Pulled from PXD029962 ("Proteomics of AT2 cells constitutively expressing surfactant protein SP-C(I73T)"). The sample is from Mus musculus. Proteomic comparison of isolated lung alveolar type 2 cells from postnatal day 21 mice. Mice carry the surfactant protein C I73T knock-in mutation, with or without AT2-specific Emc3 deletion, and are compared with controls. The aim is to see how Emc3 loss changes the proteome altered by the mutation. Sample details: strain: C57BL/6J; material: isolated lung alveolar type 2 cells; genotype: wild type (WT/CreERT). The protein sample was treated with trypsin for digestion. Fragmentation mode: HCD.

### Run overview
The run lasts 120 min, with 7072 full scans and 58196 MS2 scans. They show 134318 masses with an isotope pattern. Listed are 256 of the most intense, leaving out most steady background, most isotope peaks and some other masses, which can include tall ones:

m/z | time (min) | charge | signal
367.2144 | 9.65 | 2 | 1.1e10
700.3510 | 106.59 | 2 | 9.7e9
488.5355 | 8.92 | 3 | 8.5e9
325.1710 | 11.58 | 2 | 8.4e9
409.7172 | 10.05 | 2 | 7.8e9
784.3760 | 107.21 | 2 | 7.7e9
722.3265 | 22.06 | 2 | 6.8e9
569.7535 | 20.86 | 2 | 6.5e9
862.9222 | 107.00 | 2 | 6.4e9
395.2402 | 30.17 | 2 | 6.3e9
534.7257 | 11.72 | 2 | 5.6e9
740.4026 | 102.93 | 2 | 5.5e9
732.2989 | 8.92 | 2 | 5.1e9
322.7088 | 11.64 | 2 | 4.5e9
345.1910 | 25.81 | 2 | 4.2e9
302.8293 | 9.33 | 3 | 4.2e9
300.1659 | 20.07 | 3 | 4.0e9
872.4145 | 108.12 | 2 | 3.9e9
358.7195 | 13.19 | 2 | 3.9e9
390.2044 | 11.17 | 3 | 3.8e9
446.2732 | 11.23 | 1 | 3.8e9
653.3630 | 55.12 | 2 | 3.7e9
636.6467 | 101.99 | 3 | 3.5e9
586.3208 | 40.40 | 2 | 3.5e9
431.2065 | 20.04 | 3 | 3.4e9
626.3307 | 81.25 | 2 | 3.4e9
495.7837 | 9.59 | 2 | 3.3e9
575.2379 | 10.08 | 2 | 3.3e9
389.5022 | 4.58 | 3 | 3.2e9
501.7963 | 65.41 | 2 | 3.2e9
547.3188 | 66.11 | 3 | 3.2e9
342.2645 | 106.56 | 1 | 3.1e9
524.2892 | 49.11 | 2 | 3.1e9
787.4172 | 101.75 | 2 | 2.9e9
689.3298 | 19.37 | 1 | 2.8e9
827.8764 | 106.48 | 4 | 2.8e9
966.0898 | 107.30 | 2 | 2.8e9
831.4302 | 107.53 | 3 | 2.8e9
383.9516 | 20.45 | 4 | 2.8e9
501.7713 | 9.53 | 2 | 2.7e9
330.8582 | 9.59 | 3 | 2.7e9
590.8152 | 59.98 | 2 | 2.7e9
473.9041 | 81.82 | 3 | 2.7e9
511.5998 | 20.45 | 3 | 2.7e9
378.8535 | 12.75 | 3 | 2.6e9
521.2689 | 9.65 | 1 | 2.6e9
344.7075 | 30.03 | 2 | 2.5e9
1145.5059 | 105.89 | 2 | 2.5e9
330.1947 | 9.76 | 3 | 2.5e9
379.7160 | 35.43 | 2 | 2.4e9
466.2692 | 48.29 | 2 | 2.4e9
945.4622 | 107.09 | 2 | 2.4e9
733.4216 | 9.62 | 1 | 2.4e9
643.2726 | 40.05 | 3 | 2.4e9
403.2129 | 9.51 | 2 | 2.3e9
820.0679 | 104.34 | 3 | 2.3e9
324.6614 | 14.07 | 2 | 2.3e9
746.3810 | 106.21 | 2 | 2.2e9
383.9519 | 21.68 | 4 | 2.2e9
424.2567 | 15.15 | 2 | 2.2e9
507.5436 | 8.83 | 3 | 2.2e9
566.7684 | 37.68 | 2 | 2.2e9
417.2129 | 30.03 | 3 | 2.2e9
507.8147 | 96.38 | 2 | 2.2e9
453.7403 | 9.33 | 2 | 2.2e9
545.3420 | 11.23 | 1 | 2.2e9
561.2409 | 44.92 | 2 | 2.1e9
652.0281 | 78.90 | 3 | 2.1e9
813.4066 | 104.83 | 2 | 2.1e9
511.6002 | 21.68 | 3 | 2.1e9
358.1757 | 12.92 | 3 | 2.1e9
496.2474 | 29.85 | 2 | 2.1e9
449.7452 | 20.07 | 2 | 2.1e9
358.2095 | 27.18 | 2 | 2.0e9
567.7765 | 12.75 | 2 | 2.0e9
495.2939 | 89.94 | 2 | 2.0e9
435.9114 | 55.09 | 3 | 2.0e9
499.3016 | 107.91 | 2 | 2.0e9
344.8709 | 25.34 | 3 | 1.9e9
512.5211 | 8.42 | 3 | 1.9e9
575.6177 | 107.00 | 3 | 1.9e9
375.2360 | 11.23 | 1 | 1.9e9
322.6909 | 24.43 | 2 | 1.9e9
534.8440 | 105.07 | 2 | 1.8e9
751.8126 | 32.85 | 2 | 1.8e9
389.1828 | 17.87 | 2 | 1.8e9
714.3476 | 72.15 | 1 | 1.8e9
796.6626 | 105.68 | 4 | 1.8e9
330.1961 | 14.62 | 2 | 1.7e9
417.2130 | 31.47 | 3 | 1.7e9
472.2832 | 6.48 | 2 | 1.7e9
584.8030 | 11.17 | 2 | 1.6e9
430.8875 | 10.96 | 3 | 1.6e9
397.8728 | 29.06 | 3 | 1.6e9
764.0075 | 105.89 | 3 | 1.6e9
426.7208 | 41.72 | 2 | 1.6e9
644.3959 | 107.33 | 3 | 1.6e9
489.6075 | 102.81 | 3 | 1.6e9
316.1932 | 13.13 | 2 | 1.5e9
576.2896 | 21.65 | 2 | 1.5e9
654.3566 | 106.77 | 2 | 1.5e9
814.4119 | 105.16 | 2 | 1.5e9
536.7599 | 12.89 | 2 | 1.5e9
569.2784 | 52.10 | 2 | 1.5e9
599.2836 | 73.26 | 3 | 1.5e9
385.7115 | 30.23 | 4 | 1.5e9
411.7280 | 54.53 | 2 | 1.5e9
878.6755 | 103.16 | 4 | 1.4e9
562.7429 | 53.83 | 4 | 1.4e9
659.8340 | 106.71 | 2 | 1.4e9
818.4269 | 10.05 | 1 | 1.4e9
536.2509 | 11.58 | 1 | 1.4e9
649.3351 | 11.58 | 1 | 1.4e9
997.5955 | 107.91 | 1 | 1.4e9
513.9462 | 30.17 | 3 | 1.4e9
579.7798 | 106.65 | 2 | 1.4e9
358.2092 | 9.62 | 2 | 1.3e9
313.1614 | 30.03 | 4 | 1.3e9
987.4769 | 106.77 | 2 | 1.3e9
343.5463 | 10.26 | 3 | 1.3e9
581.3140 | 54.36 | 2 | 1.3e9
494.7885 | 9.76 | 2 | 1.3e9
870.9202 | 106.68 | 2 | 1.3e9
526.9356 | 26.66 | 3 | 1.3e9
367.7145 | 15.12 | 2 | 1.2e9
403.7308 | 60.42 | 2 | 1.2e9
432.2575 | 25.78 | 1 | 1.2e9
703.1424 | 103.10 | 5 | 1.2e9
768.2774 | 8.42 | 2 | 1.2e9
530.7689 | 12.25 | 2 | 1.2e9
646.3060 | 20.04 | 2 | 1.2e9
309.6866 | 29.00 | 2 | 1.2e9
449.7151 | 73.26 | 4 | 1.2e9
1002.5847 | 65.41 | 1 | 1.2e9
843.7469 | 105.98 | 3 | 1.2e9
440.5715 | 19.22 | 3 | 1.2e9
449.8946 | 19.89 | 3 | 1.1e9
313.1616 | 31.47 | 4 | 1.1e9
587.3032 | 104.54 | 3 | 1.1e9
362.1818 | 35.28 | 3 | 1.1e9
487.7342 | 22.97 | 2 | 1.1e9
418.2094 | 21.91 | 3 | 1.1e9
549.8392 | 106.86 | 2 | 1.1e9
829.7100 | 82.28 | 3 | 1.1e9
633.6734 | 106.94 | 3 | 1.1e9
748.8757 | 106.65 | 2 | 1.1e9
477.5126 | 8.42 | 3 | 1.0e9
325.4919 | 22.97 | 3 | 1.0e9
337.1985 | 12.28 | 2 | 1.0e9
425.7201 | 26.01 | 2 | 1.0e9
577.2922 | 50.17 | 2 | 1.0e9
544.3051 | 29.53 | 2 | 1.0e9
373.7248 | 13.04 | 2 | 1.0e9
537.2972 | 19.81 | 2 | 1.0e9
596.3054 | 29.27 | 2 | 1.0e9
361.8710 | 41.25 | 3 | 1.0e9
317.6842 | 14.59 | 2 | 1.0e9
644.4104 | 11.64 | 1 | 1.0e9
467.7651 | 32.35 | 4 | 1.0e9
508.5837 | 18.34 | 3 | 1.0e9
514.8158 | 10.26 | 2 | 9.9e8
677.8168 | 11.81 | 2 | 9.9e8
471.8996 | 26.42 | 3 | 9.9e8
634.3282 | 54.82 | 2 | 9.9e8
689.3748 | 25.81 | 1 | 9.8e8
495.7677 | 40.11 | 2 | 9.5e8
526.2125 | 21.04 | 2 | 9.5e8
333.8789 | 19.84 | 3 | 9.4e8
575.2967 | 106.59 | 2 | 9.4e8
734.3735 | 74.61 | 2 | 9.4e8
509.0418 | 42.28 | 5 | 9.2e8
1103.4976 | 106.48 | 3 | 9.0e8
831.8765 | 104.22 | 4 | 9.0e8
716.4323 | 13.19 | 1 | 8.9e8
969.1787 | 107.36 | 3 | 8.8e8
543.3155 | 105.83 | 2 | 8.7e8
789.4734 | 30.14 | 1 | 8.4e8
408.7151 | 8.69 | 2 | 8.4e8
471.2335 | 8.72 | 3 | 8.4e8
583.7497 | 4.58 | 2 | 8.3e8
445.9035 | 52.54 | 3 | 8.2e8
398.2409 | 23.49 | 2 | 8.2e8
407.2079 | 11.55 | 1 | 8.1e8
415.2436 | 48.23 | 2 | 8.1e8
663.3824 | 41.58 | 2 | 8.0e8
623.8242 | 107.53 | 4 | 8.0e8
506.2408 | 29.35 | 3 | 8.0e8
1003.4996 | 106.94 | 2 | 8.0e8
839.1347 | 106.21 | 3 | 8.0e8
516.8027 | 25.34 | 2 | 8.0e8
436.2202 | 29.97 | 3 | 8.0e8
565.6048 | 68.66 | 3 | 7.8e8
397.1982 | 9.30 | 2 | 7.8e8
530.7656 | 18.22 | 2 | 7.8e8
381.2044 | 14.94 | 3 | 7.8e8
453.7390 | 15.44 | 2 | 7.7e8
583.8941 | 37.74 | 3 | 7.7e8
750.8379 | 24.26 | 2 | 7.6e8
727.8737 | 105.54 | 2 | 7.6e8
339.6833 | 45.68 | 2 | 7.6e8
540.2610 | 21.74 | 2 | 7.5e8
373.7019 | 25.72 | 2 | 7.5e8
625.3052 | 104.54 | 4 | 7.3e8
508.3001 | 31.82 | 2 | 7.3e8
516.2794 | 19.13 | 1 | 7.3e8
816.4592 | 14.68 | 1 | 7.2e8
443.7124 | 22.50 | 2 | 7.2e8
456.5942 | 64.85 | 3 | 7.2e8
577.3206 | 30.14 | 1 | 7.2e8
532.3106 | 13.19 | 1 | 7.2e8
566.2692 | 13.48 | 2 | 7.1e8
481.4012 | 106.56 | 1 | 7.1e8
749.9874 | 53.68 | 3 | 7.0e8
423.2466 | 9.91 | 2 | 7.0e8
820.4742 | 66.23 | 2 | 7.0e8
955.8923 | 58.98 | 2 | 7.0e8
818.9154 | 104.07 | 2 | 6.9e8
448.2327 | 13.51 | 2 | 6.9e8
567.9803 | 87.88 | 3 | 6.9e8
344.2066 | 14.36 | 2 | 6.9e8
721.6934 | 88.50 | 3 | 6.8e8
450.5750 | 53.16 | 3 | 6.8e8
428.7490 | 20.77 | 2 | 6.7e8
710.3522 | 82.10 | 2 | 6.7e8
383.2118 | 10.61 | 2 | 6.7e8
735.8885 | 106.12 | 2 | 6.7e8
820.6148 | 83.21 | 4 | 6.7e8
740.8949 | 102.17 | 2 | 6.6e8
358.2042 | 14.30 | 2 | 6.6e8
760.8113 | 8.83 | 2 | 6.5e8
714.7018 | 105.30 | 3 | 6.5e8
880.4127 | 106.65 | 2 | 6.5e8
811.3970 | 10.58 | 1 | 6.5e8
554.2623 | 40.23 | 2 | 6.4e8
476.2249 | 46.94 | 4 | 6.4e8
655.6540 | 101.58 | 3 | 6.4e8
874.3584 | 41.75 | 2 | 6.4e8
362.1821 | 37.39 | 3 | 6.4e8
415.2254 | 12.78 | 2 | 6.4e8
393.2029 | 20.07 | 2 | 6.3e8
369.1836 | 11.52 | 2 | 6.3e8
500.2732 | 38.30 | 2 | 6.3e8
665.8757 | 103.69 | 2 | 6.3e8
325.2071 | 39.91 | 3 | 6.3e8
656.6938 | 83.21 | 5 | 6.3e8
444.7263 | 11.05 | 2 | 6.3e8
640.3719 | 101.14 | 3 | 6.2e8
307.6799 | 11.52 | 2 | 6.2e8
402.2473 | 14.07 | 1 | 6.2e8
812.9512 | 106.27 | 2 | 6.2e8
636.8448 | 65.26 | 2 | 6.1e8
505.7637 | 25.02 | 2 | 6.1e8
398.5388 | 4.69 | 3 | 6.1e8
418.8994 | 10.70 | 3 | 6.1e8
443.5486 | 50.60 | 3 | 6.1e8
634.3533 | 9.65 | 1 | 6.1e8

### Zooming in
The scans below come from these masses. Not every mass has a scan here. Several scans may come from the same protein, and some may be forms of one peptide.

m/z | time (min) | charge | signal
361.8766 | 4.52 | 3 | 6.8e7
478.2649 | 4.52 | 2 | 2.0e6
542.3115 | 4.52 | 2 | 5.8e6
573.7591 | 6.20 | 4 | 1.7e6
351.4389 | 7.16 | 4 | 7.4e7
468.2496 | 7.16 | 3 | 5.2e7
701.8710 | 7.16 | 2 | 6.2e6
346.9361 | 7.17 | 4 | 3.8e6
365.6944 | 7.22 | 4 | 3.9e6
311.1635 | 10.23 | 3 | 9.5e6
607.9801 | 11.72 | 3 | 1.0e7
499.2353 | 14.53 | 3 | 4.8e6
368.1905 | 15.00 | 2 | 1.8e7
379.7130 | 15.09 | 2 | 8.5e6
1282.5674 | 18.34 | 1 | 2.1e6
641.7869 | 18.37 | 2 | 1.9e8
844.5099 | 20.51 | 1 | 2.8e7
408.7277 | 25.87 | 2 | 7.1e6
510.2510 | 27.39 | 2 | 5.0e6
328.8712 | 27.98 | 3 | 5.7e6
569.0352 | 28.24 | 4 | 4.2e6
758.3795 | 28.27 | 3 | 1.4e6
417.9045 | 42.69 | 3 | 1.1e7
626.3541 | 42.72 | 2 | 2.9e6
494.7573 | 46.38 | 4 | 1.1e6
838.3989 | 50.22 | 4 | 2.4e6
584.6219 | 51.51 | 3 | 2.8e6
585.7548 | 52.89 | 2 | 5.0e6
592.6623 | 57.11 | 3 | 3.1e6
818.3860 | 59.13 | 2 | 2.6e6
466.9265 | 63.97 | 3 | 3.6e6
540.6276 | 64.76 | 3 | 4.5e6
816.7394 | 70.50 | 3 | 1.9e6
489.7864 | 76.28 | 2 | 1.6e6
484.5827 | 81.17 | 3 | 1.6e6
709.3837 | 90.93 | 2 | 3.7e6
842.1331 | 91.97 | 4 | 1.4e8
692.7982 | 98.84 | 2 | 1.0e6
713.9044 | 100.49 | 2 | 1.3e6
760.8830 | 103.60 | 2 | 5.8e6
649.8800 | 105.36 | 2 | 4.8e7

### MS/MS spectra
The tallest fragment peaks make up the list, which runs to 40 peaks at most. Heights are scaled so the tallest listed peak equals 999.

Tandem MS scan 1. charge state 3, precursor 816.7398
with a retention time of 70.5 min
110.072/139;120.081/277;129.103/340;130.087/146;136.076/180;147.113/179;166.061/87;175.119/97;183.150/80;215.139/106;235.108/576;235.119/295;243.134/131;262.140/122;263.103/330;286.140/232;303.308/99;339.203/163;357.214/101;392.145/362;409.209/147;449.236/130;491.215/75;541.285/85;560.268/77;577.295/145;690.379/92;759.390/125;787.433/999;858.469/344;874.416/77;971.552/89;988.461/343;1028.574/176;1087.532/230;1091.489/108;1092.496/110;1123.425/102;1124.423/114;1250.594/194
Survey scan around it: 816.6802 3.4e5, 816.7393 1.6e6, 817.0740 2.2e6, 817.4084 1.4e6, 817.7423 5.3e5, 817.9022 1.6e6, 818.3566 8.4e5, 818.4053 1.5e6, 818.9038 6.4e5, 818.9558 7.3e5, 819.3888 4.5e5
Peak annotations:
y7 787.433
a2 235.108
b3 392.145
y8 858.469
y1-H2O 129.103
b2 263.103
imm(F) 120.081
y1 147.113
y10 1028.574
int(PLQ) 339.203
y1-NH3 130.087
y5 577.295
y4 449.236
int(VEK) 357.214
y6 690.379
y9 971.552
y5-NH3 560.268
b4 491.215
Proposed sequence: DFEVEKQNTEEAGLAPLQNSTK
Conf.: 99%

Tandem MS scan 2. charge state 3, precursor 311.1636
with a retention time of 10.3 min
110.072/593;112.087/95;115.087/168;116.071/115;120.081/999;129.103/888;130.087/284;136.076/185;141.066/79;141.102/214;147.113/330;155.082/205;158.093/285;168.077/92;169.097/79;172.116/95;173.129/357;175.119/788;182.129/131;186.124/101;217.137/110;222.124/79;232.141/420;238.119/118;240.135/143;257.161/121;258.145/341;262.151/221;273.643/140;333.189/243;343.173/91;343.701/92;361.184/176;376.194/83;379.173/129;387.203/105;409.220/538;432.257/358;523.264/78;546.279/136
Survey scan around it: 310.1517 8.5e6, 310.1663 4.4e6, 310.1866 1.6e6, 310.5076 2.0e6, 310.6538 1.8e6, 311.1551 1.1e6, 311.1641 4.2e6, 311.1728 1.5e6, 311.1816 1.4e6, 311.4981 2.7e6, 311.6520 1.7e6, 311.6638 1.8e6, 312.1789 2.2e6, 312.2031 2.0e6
Peak annotations:
imm(F) 120.081
y1 175.119
imm(H) 110.072
y3 409.220
y1-NH3 158.093
y2 262.151
y4++ 273.643
y4 546.279
a3 257.161
imm(R-NH3) 112.087
b5 523.264
Proposed sequence: VQGTHFSR
Conf.: 95%

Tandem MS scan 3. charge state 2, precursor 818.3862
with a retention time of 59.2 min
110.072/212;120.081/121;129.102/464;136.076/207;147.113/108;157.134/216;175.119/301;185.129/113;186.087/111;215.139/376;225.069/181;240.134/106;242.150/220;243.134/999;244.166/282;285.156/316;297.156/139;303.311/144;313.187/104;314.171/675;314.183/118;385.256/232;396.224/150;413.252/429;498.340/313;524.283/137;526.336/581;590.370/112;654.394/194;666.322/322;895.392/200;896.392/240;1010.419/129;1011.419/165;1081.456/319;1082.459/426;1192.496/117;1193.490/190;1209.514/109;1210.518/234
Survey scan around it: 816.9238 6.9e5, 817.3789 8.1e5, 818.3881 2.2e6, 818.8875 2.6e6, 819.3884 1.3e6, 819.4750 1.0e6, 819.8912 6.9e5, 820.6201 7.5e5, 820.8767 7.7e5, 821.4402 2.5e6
Peak annotations:
b2 243.134
b3 314.171
y9 13C 1082.459
a2 215.139
y5 666.322
y9 1081.456
y1 175.119
y7 895.392
y8 1010.419
imm(F) 120.081
y10-NH3 1192.496
y10 1209.514
int(ALQ) 313.187
Proposed sequence: IEALQADNDFTNER
Conf.: 99%

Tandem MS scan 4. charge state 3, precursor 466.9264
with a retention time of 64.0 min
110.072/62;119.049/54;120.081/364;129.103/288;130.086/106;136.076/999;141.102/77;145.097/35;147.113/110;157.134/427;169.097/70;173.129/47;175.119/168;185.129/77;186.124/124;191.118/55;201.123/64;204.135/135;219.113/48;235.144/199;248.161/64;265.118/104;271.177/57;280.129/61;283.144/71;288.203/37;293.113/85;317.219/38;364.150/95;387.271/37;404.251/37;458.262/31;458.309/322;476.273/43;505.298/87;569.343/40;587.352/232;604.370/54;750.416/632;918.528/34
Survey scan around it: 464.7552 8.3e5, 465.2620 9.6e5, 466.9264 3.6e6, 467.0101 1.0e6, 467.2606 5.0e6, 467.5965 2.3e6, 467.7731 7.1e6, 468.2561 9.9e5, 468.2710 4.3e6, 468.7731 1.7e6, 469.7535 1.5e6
Peak annotations:
imm(Y) 136.076
imm(F) 120.081
y1-H2O 129.103
a2 235.144
y2 204.135
y2-H2O 186.124
y1 147.113
y1-NH3 130.086
y5 505.298
y6 604.370
y3 317.219
y4 404.251
y8 918.528
Proposed sequence: VYFAEK[Carbamidomethyl]VTSLGK
Conf.: 55%
Not ruled out: [Carbamidomethyl]-VYFAEKVTSLGK (15%); VYFAE[Carbamidomethyl]KVTSLGK (5%); something else (25%)
The doubt is over which residue is modified.

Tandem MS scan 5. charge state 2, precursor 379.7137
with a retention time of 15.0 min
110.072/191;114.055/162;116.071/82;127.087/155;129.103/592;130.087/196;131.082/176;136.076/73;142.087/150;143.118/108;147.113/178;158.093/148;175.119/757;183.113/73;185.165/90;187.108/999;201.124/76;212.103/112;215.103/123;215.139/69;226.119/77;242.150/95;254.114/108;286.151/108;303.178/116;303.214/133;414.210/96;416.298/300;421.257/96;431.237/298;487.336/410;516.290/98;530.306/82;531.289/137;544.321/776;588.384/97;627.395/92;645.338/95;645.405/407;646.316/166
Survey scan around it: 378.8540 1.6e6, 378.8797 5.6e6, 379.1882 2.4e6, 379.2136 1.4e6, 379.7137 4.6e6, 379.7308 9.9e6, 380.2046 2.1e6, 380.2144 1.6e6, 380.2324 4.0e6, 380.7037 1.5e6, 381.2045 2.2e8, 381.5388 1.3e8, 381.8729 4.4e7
Peak annotations:
y1 175.119
y1-NH3 158.093
y2 303.178
y2-NH3 286.151
y6 645.338
b2 201.124
b2-H2O 183.113
Proposed sequence: ISASPQR
Conf.: 60%
Not ruled out: something else (40%)

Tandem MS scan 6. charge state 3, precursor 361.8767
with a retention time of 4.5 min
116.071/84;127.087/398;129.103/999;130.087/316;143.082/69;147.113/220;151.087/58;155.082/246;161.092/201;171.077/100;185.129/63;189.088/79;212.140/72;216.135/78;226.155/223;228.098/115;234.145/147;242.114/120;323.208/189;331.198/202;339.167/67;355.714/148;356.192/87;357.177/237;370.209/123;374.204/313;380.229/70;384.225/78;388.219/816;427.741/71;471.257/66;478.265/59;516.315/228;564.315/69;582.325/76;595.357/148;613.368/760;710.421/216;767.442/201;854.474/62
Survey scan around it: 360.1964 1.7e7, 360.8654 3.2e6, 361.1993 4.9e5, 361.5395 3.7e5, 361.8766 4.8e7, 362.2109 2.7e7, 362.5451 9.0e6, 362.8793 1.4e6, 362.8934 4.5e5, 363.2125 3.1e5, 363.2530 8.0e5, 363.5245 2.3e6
Peak annotations:
y1-H2O 129.103
y4 388.219
y6 613.368
int(GP-CO) 127.087
y1-NH3 130.087
b4 374.204
int(GP) 155.082
b4-NH3 357.177
y5 516.315
int(PK) 226.155
y1 147.113
y7 710.421
y3 331.198
int(TS-CO) 161.092
y8 767.442
int(PPK) 323.208
y7++ 355.714
y6-H2O 595.357
y2 234.145
y4-H2O 370.209
int(SGP) 242.114
int(TS-H2O) 171.077
b4-H2O 356.192
int(TS) 189.088
y2-H2O 216.135
y8++ 384.225
b2-H2O 212.140
y9++ 427.741
int(GPPK) 380.229
int(PPKGPS) 564.315
int(SGPP) 339.167
b5 471.257
y9 854.474
y10++ 478.265
Proposed sequence: KTSGPPKGPSK
Conf.: 99%

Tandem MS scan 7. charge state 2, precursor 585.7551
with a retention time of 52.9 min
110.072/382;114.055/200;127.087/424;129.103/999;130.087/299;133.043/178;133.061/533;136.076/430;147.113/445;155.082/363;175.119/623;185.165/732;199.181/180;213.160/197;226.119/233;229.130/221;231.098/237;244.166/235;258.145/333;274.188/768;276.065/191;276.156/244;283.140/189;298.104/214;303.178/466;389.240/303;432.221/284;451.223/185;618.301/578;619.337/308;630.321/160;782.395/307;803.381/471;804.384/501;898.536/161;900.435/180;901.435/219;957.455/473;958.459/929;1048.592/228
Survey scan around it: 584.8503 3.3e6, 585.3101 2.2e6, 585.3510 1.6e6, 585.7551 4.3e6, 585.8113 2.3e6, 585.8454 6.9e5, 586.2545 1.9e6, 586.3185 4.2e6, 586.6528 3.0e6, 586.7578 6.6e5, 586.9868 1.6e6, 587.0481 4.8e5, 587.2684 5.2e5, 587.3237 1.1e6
Peak annotations:
y1-H2O 129.103
y1 147.113
imm(Y) 136.076
y2-H2O 258.145
y5 619.337
y6 782.395
y3 389.240
y1-NH3 130.087
y2 276.156
b1 114.055
imm(C(cam)) 133.043
Proposed sequence: [Acetyl]-ADC[Carbamidomethyl]YTELEK
Conf.: 99%
Probable second peptide in the scan: LVGPGQWEGAR (2+, m/z 585.31): y1 175.119, b2 213.160, y3 303.178, y4 432.221, y5 618.301, y7 803.381, y8 900.435, y9 957.455

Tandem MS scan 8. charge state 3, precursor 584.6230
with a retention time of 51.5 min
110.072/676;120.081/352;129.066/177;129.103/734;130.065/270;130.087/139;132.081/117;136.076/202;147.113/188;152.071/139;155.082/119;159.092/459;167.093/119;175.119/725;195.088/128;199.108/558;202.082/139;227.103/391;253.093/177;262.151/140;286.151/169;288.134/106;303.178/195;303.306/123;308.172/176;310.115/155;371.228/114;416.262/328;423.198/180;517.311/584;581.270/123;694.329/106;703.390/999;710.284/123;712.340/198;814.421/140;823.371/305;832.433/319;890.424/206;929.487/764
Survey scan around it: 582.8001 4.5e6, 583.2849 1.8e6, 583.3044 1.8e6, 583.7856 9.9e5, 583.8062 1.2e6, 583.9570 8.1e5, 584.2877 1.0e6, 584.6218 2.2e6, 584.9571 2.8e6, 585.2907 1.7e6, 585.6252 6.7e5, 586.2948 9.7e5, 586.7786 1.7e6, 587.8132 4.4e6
Peak annotations:
y5 703.390
y7 929.487
y1 175.119
imm(H) 110.072
y4 517.311
int(PE-CO) 199.108
imm(W) 159.092
int(PE) 227.103
y3 416.262
y6 832.433
b9 823.371
y2 303.178
b4 423.198
int(HD) 253.093
b3 308.172
y2-NH3 286.151
int(GHD) 310.115
y6-H2O 814.421
int(GH) 195.088
b6 581.270
int(GH-CO) 167.093
int(WT) 288.134
Proposed sequence: IGHDGTGGQPEWTLQR
Conf.: 99%

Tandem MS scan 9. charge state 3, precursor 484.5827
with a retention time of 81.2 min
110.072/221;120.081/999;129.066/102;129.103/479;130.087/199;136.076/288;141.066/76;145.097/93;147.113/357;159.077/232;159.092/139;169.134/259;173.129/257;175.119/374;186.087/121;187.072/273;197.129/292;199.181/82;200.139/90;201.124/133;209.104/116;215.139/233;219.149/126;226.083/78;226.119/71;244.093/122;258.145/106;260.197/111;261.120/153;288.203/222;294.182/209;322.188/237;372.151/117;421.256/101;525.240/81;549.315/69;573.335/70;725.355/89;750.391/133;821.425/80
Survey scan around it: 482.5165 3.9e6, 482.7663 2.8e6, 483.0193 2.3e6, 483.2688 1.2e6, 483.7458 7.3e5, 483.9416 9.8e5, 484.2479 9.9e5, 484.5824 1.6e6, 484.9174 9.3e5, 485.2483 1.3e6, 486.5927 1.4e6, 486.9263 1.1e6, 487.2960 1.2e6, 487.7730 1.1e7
Peak annotations:
imm(F) 120.081
y1 175.119
y2 322.188
y6 750.391
y3 421.256
y7 821.425
y4 549.315
Proposed sequence: ESAPVFASNQVFR
Conf.: 99%

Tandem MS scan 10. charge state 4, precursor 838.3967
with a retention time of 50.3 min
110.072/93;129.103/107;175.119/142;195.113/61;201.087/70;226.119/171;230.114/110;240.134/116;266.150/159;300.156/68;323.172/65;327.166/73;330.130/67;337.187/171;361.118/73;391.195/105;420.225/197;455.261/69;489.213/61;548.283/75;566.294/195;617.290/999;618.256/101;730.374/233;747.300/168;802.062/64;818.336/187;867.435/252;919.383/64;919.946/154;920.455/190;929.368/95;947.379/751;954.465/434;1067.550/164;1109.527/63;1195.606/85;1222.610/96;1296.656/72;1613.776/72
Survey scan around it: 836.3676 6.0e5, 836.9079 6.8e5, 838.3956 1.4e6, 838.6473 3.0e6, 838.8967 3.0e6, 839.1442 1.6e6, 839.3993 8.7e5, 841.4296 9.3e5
Peak annotations:
y5 617.290
b8 947.379
y8 954.465
y7 867.435
y6 730.374
int(PPAATQ) 566.294
y16++ 13C 920.455
b7 818.336
int(PPAA) 337.187
int(QP) 226.119
b6 747.300
y9 1067.550
int(PPA) 266.150
y16++ 919.946
y1 175.119
int(PAA) 240.134
int(TQ) 230.114
y3 391.195
b5 618.256
b8-H2O 929.368
imm(H) 110.072
y10 1195.606
int(C[Carbamidomethyl]EA) 361.118
int(TQP) 327.166
y14 1613.776
y11 1296.656
int(EA) 201.087
int(EAE) 330.130
y22+++ 802.062
a8 919.383
b4 489.213
int(PP) 195.113
Proposed sequence: KC[Carbamidomethyl]EAEEAEPPAATQPQTSETQISHLPESER
Conf.: 99%

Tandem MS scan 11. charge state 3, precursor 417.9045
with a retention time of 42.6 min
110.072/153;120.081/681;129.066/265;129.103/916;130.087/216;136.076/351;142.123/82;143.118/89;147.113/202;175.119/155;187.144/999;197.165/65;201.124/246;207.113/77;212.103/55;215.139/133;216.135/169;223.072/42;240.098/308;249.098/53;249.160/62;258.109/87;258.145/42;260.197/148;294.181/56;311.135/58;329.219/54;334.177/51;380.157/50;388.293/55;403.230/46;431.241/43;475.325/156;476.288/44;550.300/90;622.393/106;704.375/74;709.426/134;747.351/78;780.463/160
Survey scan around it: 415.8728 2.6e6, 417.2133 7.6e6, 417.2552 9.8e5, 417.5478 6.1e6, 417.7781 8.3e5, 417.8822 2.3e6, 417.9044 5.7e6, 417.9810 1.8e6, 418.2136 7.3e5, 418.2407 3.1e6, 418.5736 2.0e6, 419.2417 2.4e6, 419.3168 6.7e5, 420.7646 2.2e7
Peak annotations:
a2 187.144
y1-H2O 129.103
imm(F) 120.081
int(EQ-H2O) 240.098
y1-NH3 130.087
y1 147.113
int(SK) 216.135
y7 780.463
y4 475.325
y2 260.197
y6 709.426
b2 215.139
y5 622.393
int(EQ) 258.109
y3 388.293
int(SKL) 329.219
int(FSKL) 476.288
Proposed sequence: TIEQASFSKLK
Conf.: 99%

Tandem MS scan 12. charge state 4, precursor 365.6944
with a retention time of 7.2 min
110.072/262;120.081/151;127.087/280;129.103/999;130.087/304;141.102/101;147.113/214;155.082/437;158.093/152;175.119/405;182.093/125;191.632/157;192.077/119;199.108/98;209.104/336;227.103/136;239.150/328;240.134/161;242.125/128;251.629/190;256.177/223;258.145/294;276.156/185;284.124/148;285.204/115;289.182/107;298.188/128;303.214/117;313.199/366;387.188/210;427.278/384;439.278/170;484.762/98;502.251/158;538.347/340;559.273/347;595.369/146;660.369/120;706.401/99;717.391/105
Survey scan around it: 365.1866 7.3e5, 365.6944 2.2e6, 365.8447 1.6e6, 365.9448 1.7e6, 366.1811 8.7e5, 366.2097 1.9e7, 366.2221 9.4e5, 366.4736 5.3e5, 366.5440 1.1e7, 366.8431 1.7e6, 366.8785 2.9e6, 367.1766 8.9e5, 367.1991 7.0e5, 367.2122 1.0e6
Peak annotations:
y1 175.119
y1-NH3 158.093
b3-NH3 284.124
b2-H2O 182.093
y5 660.369
y2 303.214
y2-H2O 285.204
Proposed sequence: QATENAK[Carbamidomethyl]EEVKR
Conf.: 30%
Not ruled out: something else (70%)

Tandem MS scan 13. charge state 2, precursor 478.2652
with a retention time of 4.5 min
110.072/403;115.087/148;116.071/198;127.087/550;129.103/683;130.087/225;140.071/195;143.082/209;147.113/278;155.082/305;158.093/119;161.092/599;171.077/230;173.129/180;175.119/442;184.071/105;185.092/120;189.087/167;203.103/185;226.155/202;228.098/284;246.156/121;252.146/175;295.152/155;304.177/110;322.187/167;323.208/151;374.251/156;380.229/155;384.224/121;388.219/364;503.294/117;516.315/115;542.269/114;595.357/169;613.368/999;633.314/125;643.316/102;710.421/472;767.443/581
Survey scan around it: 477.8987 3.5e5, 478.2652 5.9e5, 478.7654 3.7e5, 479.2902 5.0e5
Compared with scan 6, this peptide measures about 128.09 Da lighter. Recurring here: scan 6's y1, y4, y5, y6, y7, y8 and y8++.
Peak annotations:
y6 613.368
y1-H2O 129.103
a2 161.092
y8 767.443
int(GP-CO) 127.087
y7 710.421
y4 388.219
int(GP) 155.082
b3-H2O 228.098
y1 147.113
b2-H2O 171.077
y1-NH3 130.087
int(PK) 226.155
y6-H2O 595.357
b2 189.087
int(GPPK) 380.229
int(PPK) 323.208
y8++ 384.224
int(PS) 185.092
y5 516.315
Proposed sequence: TSGPPKGPSK
Conf.: 99%

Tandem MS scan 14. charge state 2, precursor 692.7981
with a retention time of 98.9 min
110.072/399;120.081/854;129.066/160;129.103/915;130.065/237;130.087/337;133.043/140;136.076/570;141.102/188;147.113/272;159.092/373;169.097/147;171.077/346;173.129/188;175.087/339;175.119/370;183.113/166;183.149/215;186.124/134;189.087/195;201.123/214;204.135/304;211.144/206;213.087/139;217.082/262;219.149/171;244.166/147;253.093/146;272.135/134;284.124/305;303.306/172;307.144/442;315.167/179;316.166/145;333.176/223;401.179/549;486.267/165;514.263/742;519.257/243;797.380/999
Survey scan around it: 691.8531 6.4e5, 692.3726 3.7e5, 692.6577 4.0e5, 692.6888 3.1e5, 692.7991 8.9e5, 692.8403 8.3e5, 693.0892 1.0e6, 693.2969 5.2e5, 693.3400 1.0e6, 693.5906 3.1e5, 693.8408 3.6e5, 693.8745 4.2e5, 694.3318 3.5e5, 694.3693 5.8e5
Peak annotations:
y1-H2O 129.103
imm(F) 120.081
imm(W) 159.092
y1-NH3 130.087
y2 204.135
y1 147.113
b2 217.082
y4 519.257
y3 333.176
a2 189.087
y3-H2O 315.167
y2-H2O 186.124
Proposed sequence: TDSNFDWWEGK
Conf.: 90%

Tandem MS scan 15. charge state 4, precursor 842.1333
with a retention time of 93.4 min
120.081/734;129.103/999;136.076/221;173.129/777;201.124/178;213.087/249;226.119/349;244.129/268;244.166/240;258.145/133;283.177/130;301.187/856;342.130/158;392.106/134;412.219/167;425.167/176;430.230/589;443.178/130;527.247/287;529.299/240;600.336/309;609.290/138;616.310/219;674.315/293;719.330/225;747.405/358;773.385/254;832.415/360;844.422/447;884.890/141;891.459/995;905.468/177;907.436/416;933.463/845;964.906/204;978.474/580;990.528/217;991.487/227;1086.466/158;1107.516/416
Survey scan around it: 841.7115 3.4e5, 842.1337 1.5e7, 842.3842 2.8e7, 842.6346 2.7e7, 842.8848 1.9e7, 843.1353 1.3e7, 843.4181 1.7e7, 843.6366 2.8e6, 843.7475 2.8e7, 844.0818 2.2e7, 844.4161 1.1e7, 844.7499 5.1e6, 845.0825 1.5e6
Peak annotations: none
Proposed sequence: unassigned

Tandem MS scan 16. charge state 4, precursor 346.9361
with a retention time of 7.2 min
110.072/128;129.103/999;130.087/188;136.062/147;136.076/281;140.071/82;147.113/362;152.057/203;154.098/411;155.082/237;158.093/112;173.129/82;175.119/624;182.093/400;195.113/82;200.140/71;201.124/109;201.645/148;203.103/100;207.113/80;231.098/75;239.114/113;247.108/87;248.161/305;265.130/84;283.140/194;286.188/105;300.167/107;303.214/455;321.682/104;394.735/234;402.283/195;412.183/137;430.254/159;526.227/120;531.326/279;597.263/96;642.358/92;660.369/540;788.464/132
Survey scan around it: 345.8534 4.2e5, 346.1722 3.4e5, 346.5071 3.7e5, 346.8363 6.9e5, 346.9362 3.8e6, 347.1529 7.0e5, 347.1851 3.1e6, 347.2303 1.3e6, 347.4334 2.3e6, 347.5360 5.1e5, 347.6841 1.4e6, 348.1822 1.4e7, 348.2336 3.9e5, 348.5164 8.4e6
Peak annotations:
y1 175.119
y5 660.369
y2 303.214
b2-H2O 182.093
y4 531.326
int(AT[Dehydrated]) 155.082
y6++ 394.735
y3 402.283
b3 283.140
y7++ 430.254
y3++ 201.645
b4 412.183
y6 788.464
b5 526.227
y1-NH3 158.093
y2-NH3 286.188
y5-H2O++ 321.682
b6 597.263
y5-H2O 642.358
b3-H2O 265.130
int(AK) 200.140
Proposed sequence: QAT[Dehydrated]ENAKEEVKR
Conf.: 75%
Not ruled out: QATE[Dehydrated]NAKEEVKR (10%); something else (15%)
The doubt is over which residue is modified.

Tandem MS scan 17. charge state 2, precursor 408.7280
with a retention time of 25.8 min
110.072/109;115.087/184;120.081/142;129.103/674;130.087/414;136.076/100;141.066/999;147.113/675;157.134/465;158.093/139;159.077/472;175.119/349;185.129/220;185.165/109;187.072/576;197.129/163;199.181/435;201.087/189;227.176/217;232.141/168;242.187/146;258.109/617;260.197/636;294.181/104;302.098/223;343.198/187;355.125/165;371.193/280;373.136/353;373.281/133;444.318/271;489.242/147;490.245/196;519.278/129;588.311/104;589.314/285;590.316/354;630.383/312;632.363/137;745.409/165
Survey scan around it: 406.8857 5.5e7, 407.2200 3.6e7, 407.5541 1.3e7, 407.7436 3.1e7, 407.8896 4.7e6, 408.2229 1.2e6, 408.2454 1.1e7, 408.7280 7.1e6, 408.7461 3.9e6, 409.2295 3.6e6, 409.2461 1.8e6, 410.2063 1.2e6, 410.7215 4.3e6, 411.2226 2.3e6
Peak annotations:
y1 147.113
y1-H2O 129.103
y2 260.197
int(GEA) 258.109
b2 187.072
a2 159.077
y1-NH3 130.087
b4 373.136
y6 630.383
int(GEAI) 371.193
y4 444.318
int(DGE) 302.098
b4-H2O 355.125
y7 745.409
y2-H2O 242.187
y3 373.281
Proposed sequence: ADGEAILK
Conf.: 99%

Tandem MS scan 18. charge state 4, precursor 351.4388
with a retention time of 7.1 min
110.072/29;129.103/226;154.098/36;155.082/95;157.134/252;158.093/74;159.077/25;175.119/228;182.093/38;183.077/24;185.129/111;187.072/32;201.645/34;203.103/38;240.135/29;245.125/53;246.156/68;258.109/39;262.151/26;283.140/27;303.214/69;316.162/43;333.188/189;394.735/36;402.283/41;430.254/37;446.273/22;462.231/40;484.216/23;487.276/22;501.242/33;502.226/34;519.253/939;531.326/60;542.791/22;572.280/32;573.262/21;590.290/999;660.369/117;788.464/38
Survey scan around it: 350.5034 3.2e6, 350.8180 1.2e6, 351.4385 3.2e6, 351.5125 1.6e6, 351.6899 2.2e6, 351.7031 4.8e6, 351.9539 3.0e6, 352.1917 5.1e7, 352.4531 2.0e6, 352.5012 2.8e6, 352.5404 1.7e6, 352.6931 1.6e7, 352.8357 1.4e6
Peak annotations:
y1 175.119
y5 660.369
y1-NH3 158.093
y2 303.214
y4 531.326
y3 402.283
y6 788.464
b2-H2O 182.093
y7++ 430.254
y6++ 394.735
y3++ 201.645
b3-H2O 283.140
b2-NH3 183.077
y8++ 487.276
y9-H2O++ 542.791
Proposed sequence: QATENAKEEVKR
Conf.: 99%

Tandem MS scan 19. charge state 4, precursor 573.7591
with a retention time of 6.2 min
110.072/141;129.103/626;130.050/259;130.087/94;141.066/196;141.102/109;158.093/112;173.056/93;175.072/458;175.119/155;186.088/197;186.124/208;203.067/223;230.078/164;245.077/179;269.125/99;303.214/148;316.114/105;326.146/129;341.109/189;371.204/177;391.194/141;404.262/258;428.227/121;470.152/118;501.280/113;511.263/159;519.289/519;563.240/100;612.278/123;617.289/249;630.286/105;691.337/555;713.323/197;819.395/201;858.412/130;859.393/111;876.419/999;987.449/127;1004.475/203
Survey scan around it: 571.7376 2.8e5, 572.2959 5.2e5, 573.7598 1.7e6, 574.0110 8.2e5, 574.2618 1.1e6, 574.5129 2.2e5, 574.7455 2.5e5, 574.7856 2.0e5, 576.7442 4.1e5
Peak annotations:
y8 876.419
y1-H2O 129.103
y6 691.337
y4 519.289
a2 175.072
y3 404.262
y5-NH3 617.289
b2 203.067
int(GK) 186.124
y9 1004.475
y7 819.395
int(QG) 186.088
b9-H2O 713.323
int(DE) 245.077
int(GGD) 230.078
y8-H2O 858.412
y9-NH3 987.449
b8-H2O 612.278
y4-H2O 501.280
int(QG-CO) 158.093
b10 859.393
b8 630.286
int(DEA) 316.114
y1-NH3 130.087
int(GD) 173.056
Proposed sequence: DSGKGGAGTQGGDEAQGQGDDRTK
Conf.: 90%

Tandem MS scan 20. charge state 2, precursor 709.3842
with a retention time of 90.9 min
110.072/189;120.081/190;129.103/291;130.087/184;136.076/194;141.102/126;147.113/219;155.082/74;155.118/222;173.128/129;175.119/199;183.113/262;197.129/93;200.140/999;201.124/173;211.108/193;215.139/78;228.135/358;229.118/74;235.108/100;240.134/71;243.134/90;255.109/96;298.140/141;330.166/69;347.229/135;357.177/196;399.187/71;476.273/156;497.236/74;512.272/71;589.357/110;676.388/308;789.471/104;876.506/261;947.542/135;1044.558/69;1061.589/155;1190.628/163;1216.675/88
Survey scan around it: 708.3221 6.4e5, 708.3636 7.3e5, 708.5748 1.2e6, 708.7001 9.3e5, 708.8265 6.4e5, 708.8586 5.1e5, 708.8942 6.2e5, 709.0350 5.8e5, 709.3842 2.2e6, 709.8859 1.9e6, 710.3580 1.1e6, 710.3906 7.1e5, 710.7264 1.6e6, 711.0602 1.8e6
Peak annotations:
a2 200.140
b2 228.135
y6 676.388
y1-H2O 129.103
int(SI-H2O) 183.113
y8 876.506
y1 147.113
b3 357.177
b2-NH3 211.108
y1-NH3 130.087
int(SI) 201.124
y11 1190.628
y4 476.273
y10 1061.589
y3 347.229
y9 947.542
int(SI-CO) 173.128
y5 589.357
y7 789.471
int(LE) 243.134
int(LE-CO) 215.139
int(SLE) 330.166
y10-NH3 1044.558
Proposed sequence: NLENASISLESLK
Conf.: 99%

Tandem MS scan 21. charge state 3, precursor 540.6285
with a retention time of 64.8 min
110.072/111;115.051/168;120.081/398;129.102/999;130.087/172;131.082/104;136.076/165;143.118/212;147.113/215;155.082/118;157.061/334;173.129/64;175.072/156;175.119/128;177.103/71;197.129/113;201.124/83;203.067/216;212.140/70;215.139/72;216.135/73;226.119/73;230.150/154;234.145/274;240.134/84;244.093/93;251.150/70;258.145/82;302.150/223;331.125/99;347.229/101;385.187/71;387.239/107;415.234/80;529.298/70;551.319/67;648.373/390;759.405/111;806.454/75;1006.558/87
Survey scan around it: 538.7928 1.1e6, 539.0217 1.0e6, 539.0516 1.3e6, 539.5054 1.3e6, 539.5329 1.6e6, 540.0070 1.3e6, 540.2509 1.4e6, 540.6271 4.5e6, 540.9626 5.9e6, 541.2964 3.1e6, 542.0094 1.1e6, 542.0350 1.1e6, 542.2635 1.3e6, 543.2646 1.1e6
Peak annotations:
y1-H2O 129.102
imm(F) 120.081
y6 648.373
y2 234.145
int(PGF) 302.150
b2 203.067
y1 147.113
y1-NH3 130.087
a2 175.072
y7-H2O 759.405
y3 347.229
b3 331.125
y9 1006.558
int(PGFI) 415.234
y2-H2O 216.135
y5 551.319
Proposed sequence: SDQLGITKEPGFISK
Conf.: 99%

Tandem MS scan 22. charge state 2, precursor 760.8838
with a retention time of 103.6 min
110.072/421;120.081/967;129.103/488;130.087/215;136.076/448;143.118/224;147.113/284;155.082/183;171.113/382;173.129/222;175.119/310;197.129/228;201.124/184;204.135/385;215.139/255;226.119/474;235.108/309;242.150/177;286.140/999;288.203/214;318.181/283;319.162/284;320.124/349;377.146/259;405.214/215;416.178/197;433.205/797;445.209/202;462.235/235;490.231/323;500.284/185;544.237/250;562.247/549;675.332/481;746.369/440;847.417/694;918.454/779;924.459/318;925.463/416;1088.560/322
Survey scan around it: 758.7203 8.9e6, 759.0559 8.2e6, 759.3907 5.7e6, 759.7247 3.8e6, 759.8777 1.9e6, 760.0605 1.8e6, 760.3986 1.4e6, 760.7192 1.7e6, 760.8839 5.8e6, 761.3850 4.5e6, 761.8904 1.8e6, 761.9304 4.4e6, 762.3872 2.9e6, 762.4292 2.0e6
Peak annotations:
b3 286.140
imm(F) 120.081
b4 433.205
y9 918.454
y8 847.417
y5 562.247
y1-H2O 129.103
y6 675.332
y7 746.369
y2 204.135
b2 171.113
int(GDF) 320.124
b5 490.231
b11 1088.560
y1 147.113
y3 319.162
int(FGL) 318.181
int(GDFG) 377.146
y5-H2O 544.237
a5 462.235
a2 143.118
y1-NH3 130.087
a4 405.214
y4-NH3 416.178
int(GLA) 242.150
Proposed sequence: IGDFGLATALENDGK
Conf.: 99%

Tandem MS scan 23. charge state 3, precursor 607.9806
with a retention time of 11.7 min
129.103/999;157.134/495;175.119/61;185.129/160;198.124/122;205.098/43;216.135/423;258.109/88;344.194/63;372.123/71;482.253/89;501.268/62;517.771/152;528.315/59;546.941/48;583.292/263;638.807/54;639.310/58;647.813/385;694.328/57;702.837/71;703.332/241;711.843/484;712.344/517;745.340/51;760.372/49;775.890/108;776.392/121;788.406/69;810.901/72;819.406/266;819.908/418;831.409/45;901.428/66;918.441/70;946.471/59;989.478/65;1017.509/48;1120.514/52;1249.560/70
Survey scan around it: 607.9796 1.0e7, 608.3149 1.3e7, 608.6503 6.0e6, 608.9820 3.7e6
Peak annotations: none
Proposed sequence: no confident match

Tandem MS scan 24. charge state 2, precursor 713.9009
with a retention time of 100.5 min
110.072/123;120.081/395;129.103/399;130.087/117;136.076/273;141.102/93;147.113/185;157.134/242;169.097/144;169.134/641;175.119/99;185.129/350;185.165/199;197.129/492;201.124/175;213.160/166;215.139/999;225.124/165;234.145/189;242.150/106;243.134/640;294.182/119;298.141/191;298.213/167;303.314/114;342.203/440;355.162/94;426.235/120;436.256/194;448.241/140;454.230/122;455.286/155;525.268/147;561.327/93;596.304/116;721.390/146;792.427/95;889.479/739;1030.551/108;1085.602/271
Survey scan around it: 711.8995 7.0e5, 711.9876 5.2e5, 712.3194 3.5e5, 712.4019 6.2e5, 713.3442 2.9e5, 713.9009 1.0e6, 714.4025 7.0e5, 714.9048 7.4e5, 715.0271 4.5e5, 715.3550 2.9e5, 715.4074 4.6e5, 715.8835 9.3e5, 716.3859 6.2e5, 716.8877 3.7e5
Peak annotations:
a2 215.139
y9 889.479
int(VP-CO) 169.134
b2 243.134
int(VP) 197.129
b3 342.203
y1-H2O 129.103
imm(F) 120.081
y11 1085.602
int(IV-CO) 185.165
y4 436.256
int(PAE) 298.141
y1 147.113
int(IV) 213.160
b2-H2O 225.124
int(PAEGVA) 525.268
y7 721.390
int(PA) 169.097
int(PAEGV) 454.230
y2 294.182
y1-NH3 130.087
int(VAA) 242.150
y8 792.427
int(PAEG) 355.162
int(PA-CO) 141.102
Proposed sequence: EIVPVPAEGVAAFK
Conf.: 99%

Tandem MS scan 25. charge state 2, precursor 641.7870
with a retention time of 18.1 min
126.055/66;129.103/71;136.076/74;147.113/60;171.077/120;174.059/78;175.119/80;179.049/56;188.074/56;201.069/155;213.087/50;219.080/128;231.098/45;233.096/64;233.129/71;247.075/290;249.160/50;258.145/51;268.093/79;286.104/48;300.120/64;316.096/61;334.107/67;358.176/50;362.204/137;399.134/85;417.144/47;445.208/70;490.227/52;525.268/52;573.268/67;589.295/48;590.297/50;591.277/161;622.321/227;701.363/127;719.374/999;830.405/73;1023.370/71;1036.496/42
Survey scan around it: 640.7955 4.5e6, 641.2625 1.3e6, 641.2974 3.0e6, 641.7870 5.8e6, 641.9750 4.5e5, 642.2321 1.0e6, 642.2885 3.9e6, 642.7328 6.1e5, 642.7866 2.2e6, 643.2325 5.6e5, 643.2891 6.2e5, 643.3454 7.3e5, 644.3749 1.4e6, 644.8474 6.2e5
Peak annotations:
y6 719.374
b2 247.075
y5 622.321
y3 362.204
a2 219.080
y6-H2O 701.363
imm(Y) 136.076
y7-H2O 830.405
y1-H2O 129.103
int(PPYS) 445.208
b3 334.107
int(PPYSQ) 573.268
b3-H2O 316.096
y1 147.113
y4 525.268
y2-NH3 258.145
int(TE-H2O) 213.087
int(PPY) 358.176
b4-H2O 417.144
int(TE) 231.098
y9 1036.496
Proposed sequence: MDSTEPPYSQK
Conf.: 99%

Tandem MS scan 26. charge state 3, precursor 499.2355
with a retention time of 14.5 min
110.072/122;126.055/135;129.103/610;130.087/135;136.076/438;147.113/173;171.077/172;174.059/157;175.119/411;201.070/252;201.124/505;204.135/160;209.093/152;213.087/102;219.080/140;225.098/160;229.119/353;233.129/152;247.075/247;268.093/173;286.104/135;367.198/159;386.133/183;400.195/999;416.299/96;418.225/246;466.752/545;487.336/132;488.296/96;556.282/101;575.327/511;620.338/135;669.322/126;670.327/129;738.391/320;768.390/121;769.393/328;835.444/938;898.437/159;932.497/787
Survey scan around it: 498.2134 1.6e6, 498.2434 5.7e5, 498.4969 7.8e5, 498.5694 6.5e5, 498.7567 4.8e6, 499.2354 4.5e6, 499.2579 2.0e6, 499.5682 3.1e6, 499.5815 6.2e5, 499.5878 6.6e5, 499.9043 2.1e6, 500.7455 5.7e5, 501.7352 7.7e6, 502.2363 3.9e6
Relative to scan 25, the neutral mass is about 213.13 Da heavier. Recurring here: scan 25's b2. Shifted by that mass: scan 25's y3 to 575.327 (y4 here), y4 to 738.391 (y5 here), y5 to 835.444 (y6 here), y6 to 932.497 (y7 here).
Peak annotations:
y6 835.444
y7 932.497
y7++ 466.752
y4 575.327
imm(Y) 136.076
y1 175.119
y5 738.391
b2 247.075
y6++ 418.225
a2 219.080
y3 488.296
Proposed sequence: MDSTEPPYSQK[Carbamidomethyl]R
Conf.: 75%
Not ruled out: something else (25%)

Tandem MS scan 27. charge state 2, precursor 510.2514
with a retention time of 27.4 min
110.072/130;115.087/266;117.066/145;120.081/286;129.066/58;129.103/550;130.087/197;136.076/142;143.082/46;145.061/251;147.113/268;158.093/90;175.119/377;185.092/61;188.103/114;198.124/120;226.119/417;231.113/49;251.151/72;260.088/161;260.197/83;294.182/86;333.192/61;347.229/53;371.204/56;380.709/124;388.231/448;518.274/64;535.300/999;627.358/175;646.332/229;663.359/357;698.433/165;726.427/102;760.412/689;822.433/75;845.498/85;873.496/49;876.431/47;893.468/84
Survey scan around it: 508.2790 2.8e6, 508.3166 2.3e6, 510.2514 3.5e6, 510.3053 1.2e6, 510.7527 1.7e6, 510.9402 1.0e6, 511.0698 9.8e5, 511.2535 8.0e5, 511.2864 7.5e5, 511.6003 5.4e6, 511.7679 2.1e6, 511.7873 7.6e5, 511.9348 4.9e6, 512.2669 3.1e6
Peak annotations:
y5 535.300
y7 760.412
y4 388.231
int(PQ) 226.119
y1 175.119
y6 663.359
imm(F) 120.081
b2 145.061
y6-NH3 646.332
b3 260.088
a2 117.066
y7++ 380.709
int(PQ-CO) 198.124
y1-NH3 158.093
y5-NH3 518.274
y4-NH3 371.204
Proposed sequence: SGDPQFGGVR
Conf.: 99%

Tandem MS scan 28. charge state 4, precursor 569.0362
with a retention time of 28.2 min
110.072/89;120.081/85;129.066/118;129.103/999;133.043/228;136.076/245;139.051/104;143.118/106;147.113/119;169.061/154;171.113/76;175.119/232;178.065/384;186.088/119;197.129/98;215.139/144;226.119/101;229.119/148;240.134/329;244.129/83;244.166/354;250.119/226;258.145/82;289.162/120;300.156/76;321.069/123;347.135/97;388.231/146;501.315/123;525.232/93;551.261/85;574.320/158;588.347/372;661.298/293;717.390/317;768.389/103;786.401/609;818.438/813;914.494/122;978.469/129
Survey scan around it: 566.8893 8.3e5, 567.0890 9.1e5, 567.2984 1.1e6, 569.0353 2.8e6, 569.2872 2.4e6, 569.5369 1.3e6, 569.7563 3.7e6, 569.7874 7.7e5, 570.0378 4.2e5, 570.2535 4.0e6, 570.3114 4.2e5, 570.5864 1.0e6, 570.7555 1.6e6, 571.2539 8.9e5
Peak annotations:
y1-H2O 129.103
y7 786.401
y2 244.166
imm(C(cam)) 133.043
y5 574.320
b2-NH3 169.061
y8 914.494
b2 186.088
y1 147.113
y7-H2O 768.389
int(AVE) 300.156
Proposed sequence: GQDKQTC[Carbamidomethyl]AVELEKPDTQTPK
Conf.: 90%
Probable second peptide in the scan: C[Carbamidomethyl]C[Carbamidomethyl]TESLVNR (2+, m/z 569.75): y1 175.119, y2 289.162, b2 321.069, y3 388.231, y4 501.315, y5 588.347, y6 717.390, y7 818.438, y8 978.469

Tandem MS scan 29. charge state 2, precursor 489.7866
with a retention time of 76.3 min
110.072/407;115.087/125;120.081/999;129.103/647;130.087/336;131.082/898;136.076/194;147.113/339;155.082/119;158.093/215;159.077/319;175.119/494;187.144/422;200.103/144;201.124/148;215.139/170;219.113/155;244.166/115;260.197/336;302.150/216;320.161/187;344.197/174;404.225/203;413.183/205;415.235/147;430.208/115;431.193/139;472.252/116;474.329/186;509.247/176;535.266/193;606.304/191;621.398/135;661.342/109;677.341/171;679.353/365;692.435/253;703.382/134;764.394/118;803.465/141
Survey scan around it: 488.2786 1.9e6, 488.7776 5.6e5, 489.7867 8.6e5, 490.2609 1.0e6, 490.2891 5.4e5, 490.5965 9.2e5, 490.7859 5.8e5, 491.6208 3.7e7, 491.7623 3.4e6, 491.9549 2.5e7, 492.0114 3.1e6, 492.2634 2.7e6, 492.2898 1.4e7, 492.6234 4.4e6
Peak annotations:
imm(F) 120.081
a2 131.082
y1-H2O 129.103
y1 147.113
y1-NH3 130.087
y2 260.197
b2 159.077
y6 692.435
int(AFT-H2O) 302.150
int(AFT) 320.161
y4 474.329
y7-NH3 803.465
y5 621.398
Proposed sequence: SAQAFTLLK
Conf.: 99%

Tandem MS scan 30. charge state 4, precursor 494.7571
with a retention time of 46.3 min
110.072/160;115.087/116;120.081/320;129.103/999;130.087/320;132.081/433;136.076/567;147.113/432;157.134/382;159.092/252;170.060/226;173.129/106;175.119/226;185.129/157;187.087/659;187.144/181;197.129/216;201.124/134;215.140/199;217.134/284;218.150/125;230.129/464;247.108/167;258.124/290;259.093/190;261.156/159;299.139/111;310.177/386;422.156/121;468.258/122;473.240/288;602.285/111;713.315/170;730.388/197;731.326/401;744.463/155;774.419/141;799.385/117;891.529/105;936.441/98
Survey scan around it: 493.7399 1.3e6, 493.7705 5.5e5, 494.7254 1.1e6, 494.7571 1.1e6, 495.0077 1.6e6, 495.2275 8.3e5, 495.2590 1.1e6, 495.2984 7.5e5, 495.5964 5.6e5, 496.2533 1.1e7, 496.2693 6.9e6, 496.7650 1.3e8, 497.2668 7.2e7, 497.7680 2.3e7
Peak annotations:
y1-H2O 129.103
imm(Y) 136.076
y1 147.113
y1-NH3 130.087
a2 215.140
imm(H) 110.072
y2-NH3 201.124
y2 218.150
y7 799.385
y8 936.441
Proposed sequence: ELIALQEDKHSYETTAK
Conf.: 90%

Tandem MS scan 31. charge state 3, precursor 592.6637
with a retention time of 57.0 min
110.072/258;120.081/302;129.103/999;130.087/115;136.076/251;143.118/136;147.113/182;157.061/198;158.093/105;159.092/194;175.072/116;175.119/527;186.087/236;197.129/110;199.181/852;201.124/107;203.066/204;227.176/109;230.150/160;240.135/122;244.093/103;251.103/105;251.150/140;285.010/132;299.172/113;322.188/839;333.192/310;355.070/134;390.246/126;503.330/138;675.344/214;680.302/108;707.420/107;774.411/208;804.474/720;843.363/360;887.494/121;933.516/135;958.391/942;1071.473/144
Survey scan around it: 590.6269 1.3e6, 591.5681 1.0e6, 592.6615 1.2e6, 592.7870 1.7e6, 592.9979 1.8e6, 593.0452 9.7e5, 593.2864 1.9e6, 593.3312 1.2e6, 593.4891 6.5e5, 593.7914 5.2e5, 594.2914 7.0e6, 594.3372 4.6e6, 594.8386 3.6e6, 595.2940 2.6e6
Against scan 21, the neutral mass is about 156.11 Da heavier. Recurring here: that scan's b2. Shifted by that mass: scan 21's y2 to 390.246 (y3 here), y3 to 503.330 (y4 here), y5 to 707.420 (y6 here), y6 to 804.474 (y7 here).
Peak annotations:
y7 804.474
y1 175.119
imm(F) 120.081
b2 203.066
y4 503.330
y8 933.516
y3 390.246
a2 175.072
int(QLG) 299.172
y6 707.420
y1-NH3 158.093
Proposed sequence: SDQLGITKEPGFISKR
Conf.: 90%
Probable second peptide in the scan: IIDYNEDFR (2+, m/z 592.79): b2 227.176, y2 322.188, y5 680.302, y6 843.363, y7 958.391, y8 1071.473

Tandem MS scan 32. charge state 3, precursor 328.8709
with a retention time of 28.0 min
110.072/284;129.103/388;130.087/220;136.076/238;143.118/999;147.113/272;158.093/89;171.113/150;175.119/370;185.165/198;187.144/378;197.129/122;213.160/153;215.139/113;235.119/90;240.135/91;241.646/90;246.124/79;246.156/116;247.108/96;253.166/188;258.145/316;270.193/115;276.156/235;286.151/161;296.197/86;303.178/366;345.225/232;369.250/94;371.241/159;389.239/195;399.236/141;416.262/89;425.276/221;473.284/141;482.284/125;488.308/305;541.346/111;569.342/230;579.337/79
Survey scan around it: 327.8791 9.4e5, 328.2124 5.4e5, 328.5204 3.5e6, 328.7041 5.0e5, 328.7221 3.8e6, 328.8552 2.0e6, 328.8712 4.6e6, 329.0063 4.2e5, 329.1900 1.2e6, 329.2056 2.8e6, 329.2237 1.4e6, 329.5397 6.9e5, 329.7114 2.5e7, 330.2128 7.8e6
Peak annotations:
y1 175.119
y2 303.178
b5 569.342
b2-NH3 253.166
y2-NH3 286.151
a3 371.241
y4 473.284
b3 399.236
b2 270.193
a5 541.346
y3 416.262
y1-NH3 158.093
Proposed sequence: LRELGIQR
Conf.: 99%

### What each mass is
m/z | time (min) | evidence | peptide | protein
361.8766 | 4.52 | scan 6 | KTSGPPKGPSK | Crip2
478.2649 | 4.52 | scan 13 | TSGPPKGPSK | Crip2
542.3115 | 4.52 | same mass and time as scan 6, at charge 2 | KTSGPPKGPSK | Crip2
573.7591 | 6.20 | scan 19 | DSGKGGAGTQGGDEAQGQGDDRTK | Trim56
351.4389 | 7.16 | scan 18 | QATENAKEEVKR | Eef1g
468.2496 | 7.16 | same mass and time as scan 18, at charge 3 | QATENAKEEVKR | Eef1g
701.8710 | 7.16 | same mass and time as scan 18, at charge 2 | QATENAKEEVKR | Eef1g
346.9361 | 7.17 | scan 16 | QAT[Dehydrated]ENAKEEVKR (site uncertain) | Eef1g
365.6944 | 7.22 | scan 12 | QATENAK[Carbamidomethyl]EEVKR (only a guess) | Eef1g, if the peptide is right
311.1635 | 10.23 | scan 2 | VQGTHFSR | Mdm1
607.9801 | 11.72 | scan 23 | no label | -
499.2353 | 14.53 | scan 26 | MDSTEPPYSQK[Carbamidomethyl]R (uncertain) | Eef1a1, if the peptide is right
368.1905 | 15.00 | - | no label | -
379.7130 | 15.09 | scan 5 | ISASPQR (uncertain) | -
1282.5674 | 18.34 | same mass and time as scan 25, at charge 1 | MDSTEPPYSQK | Eef1a1
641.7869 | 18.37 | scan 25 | MDSTEPPYSQK | Eef1a1
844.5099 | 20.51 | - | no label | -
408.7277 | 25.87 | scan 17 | ADGEAILK | Sms
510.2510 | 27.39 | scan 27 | SGDPQFGGVR | Rp1
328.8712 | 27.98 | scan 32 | LRELGIQR | Mdm1
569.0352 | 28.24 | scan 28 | GQDKQTC[Carbamidomethyl]AVELEKPDTQTPK | Mdm1
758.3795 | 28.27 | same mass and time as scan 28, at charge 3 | GQDKQTC[Carbamidomethyl]AVELEKPDTQTPK | Mdm1
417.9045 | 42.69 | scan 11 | TIEQASFSKLK | Tmt1a
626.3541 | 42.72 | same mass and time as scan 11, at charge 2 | TIEQASFSKLK | Tmt1a
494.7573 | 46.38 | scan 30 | ELIALQEDKHSYETTAK | Slmap
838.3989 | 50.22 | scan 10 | KC[Carbamidomethyl]EAEEAEPPAATQPQTSETQISHLPESER | a variant or close relative of Acin1
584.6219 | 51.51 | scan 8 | IGHDGTGGQPEWTLQR | Rp1
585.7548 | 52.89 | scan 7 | [Acetyl]-ADC[Carbamidomethyl]YTELEK | S100a16
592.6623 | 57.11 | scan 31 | SDQLGITKEPGFISKR | Mdm1
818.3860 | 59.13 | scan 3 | IEALQADNDFTNER | Slmap
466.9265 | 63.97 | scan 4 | VYFAEK[Carbamidomethyl]VTSLGK (uncertain) | Crip2, if the peptide is right
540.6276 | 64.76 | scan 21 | SDQLGITKEPGFISK | Mdm1
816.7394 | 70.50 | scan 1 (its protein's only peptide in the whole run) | DFEVEKQNTEEAGLAPLQNSTK | Cdc16 (rests on one peptide)
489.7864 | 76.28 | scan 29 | SAQAFTLLK | Nxf1
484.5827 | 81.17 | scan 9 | ESAPVFASNQVFR | Mdm1
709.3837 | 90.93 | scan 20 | NLENASISLESLK | Rp1
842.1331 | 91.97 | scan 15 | no label | -
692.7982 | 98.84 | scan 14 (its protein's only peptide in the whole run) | TDSNFDWWEGK | Sh3yl1 (rests on one peptide)
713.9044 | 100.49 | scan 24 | EIVPVPAEGVAAFK | Trim56
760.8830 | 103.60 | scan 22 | IGDFGLATALENDGK | Eif2ak2
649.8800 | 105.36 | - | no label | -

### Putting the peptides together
- Scans 2, 9, 21, 28, 31 and 32: 6 peptides of Nuclear protein MDM1 (Mdm1, Q9D067). These scans cover residues 41-56, 206-218, 351-358, 470-489 and 515-522 of its 708 residues.
- Scans 3 and 30: 2 peptides of Sarcolemmal membrane-associated protein (Slmap, Q3URD3). These scans cover residues 239-255 and 360-373 of its 845 residues.
- Scans 6 and 13: 2 peptides of Cysteine-rich protein 2 (Crip2, Q9DCT8). These scans cover residues 102-112 of its 208 residues. Scan 4 may belong here too.
- Scans 8, 20 and 27: 3 peptides of Oxygen-regulated protein 1 (Rp1, A0A140LHJ6). These scans cover residues 52-61, 760-772 and 922-937 of its 1371 residues.
- Scans 19 and 24: 2 peptides of E3 ubiquitin-protein ligase TRIM56 (Trim56, Q80VI1). These scans cover residues 61-74 and 379-402 of its 734 residues.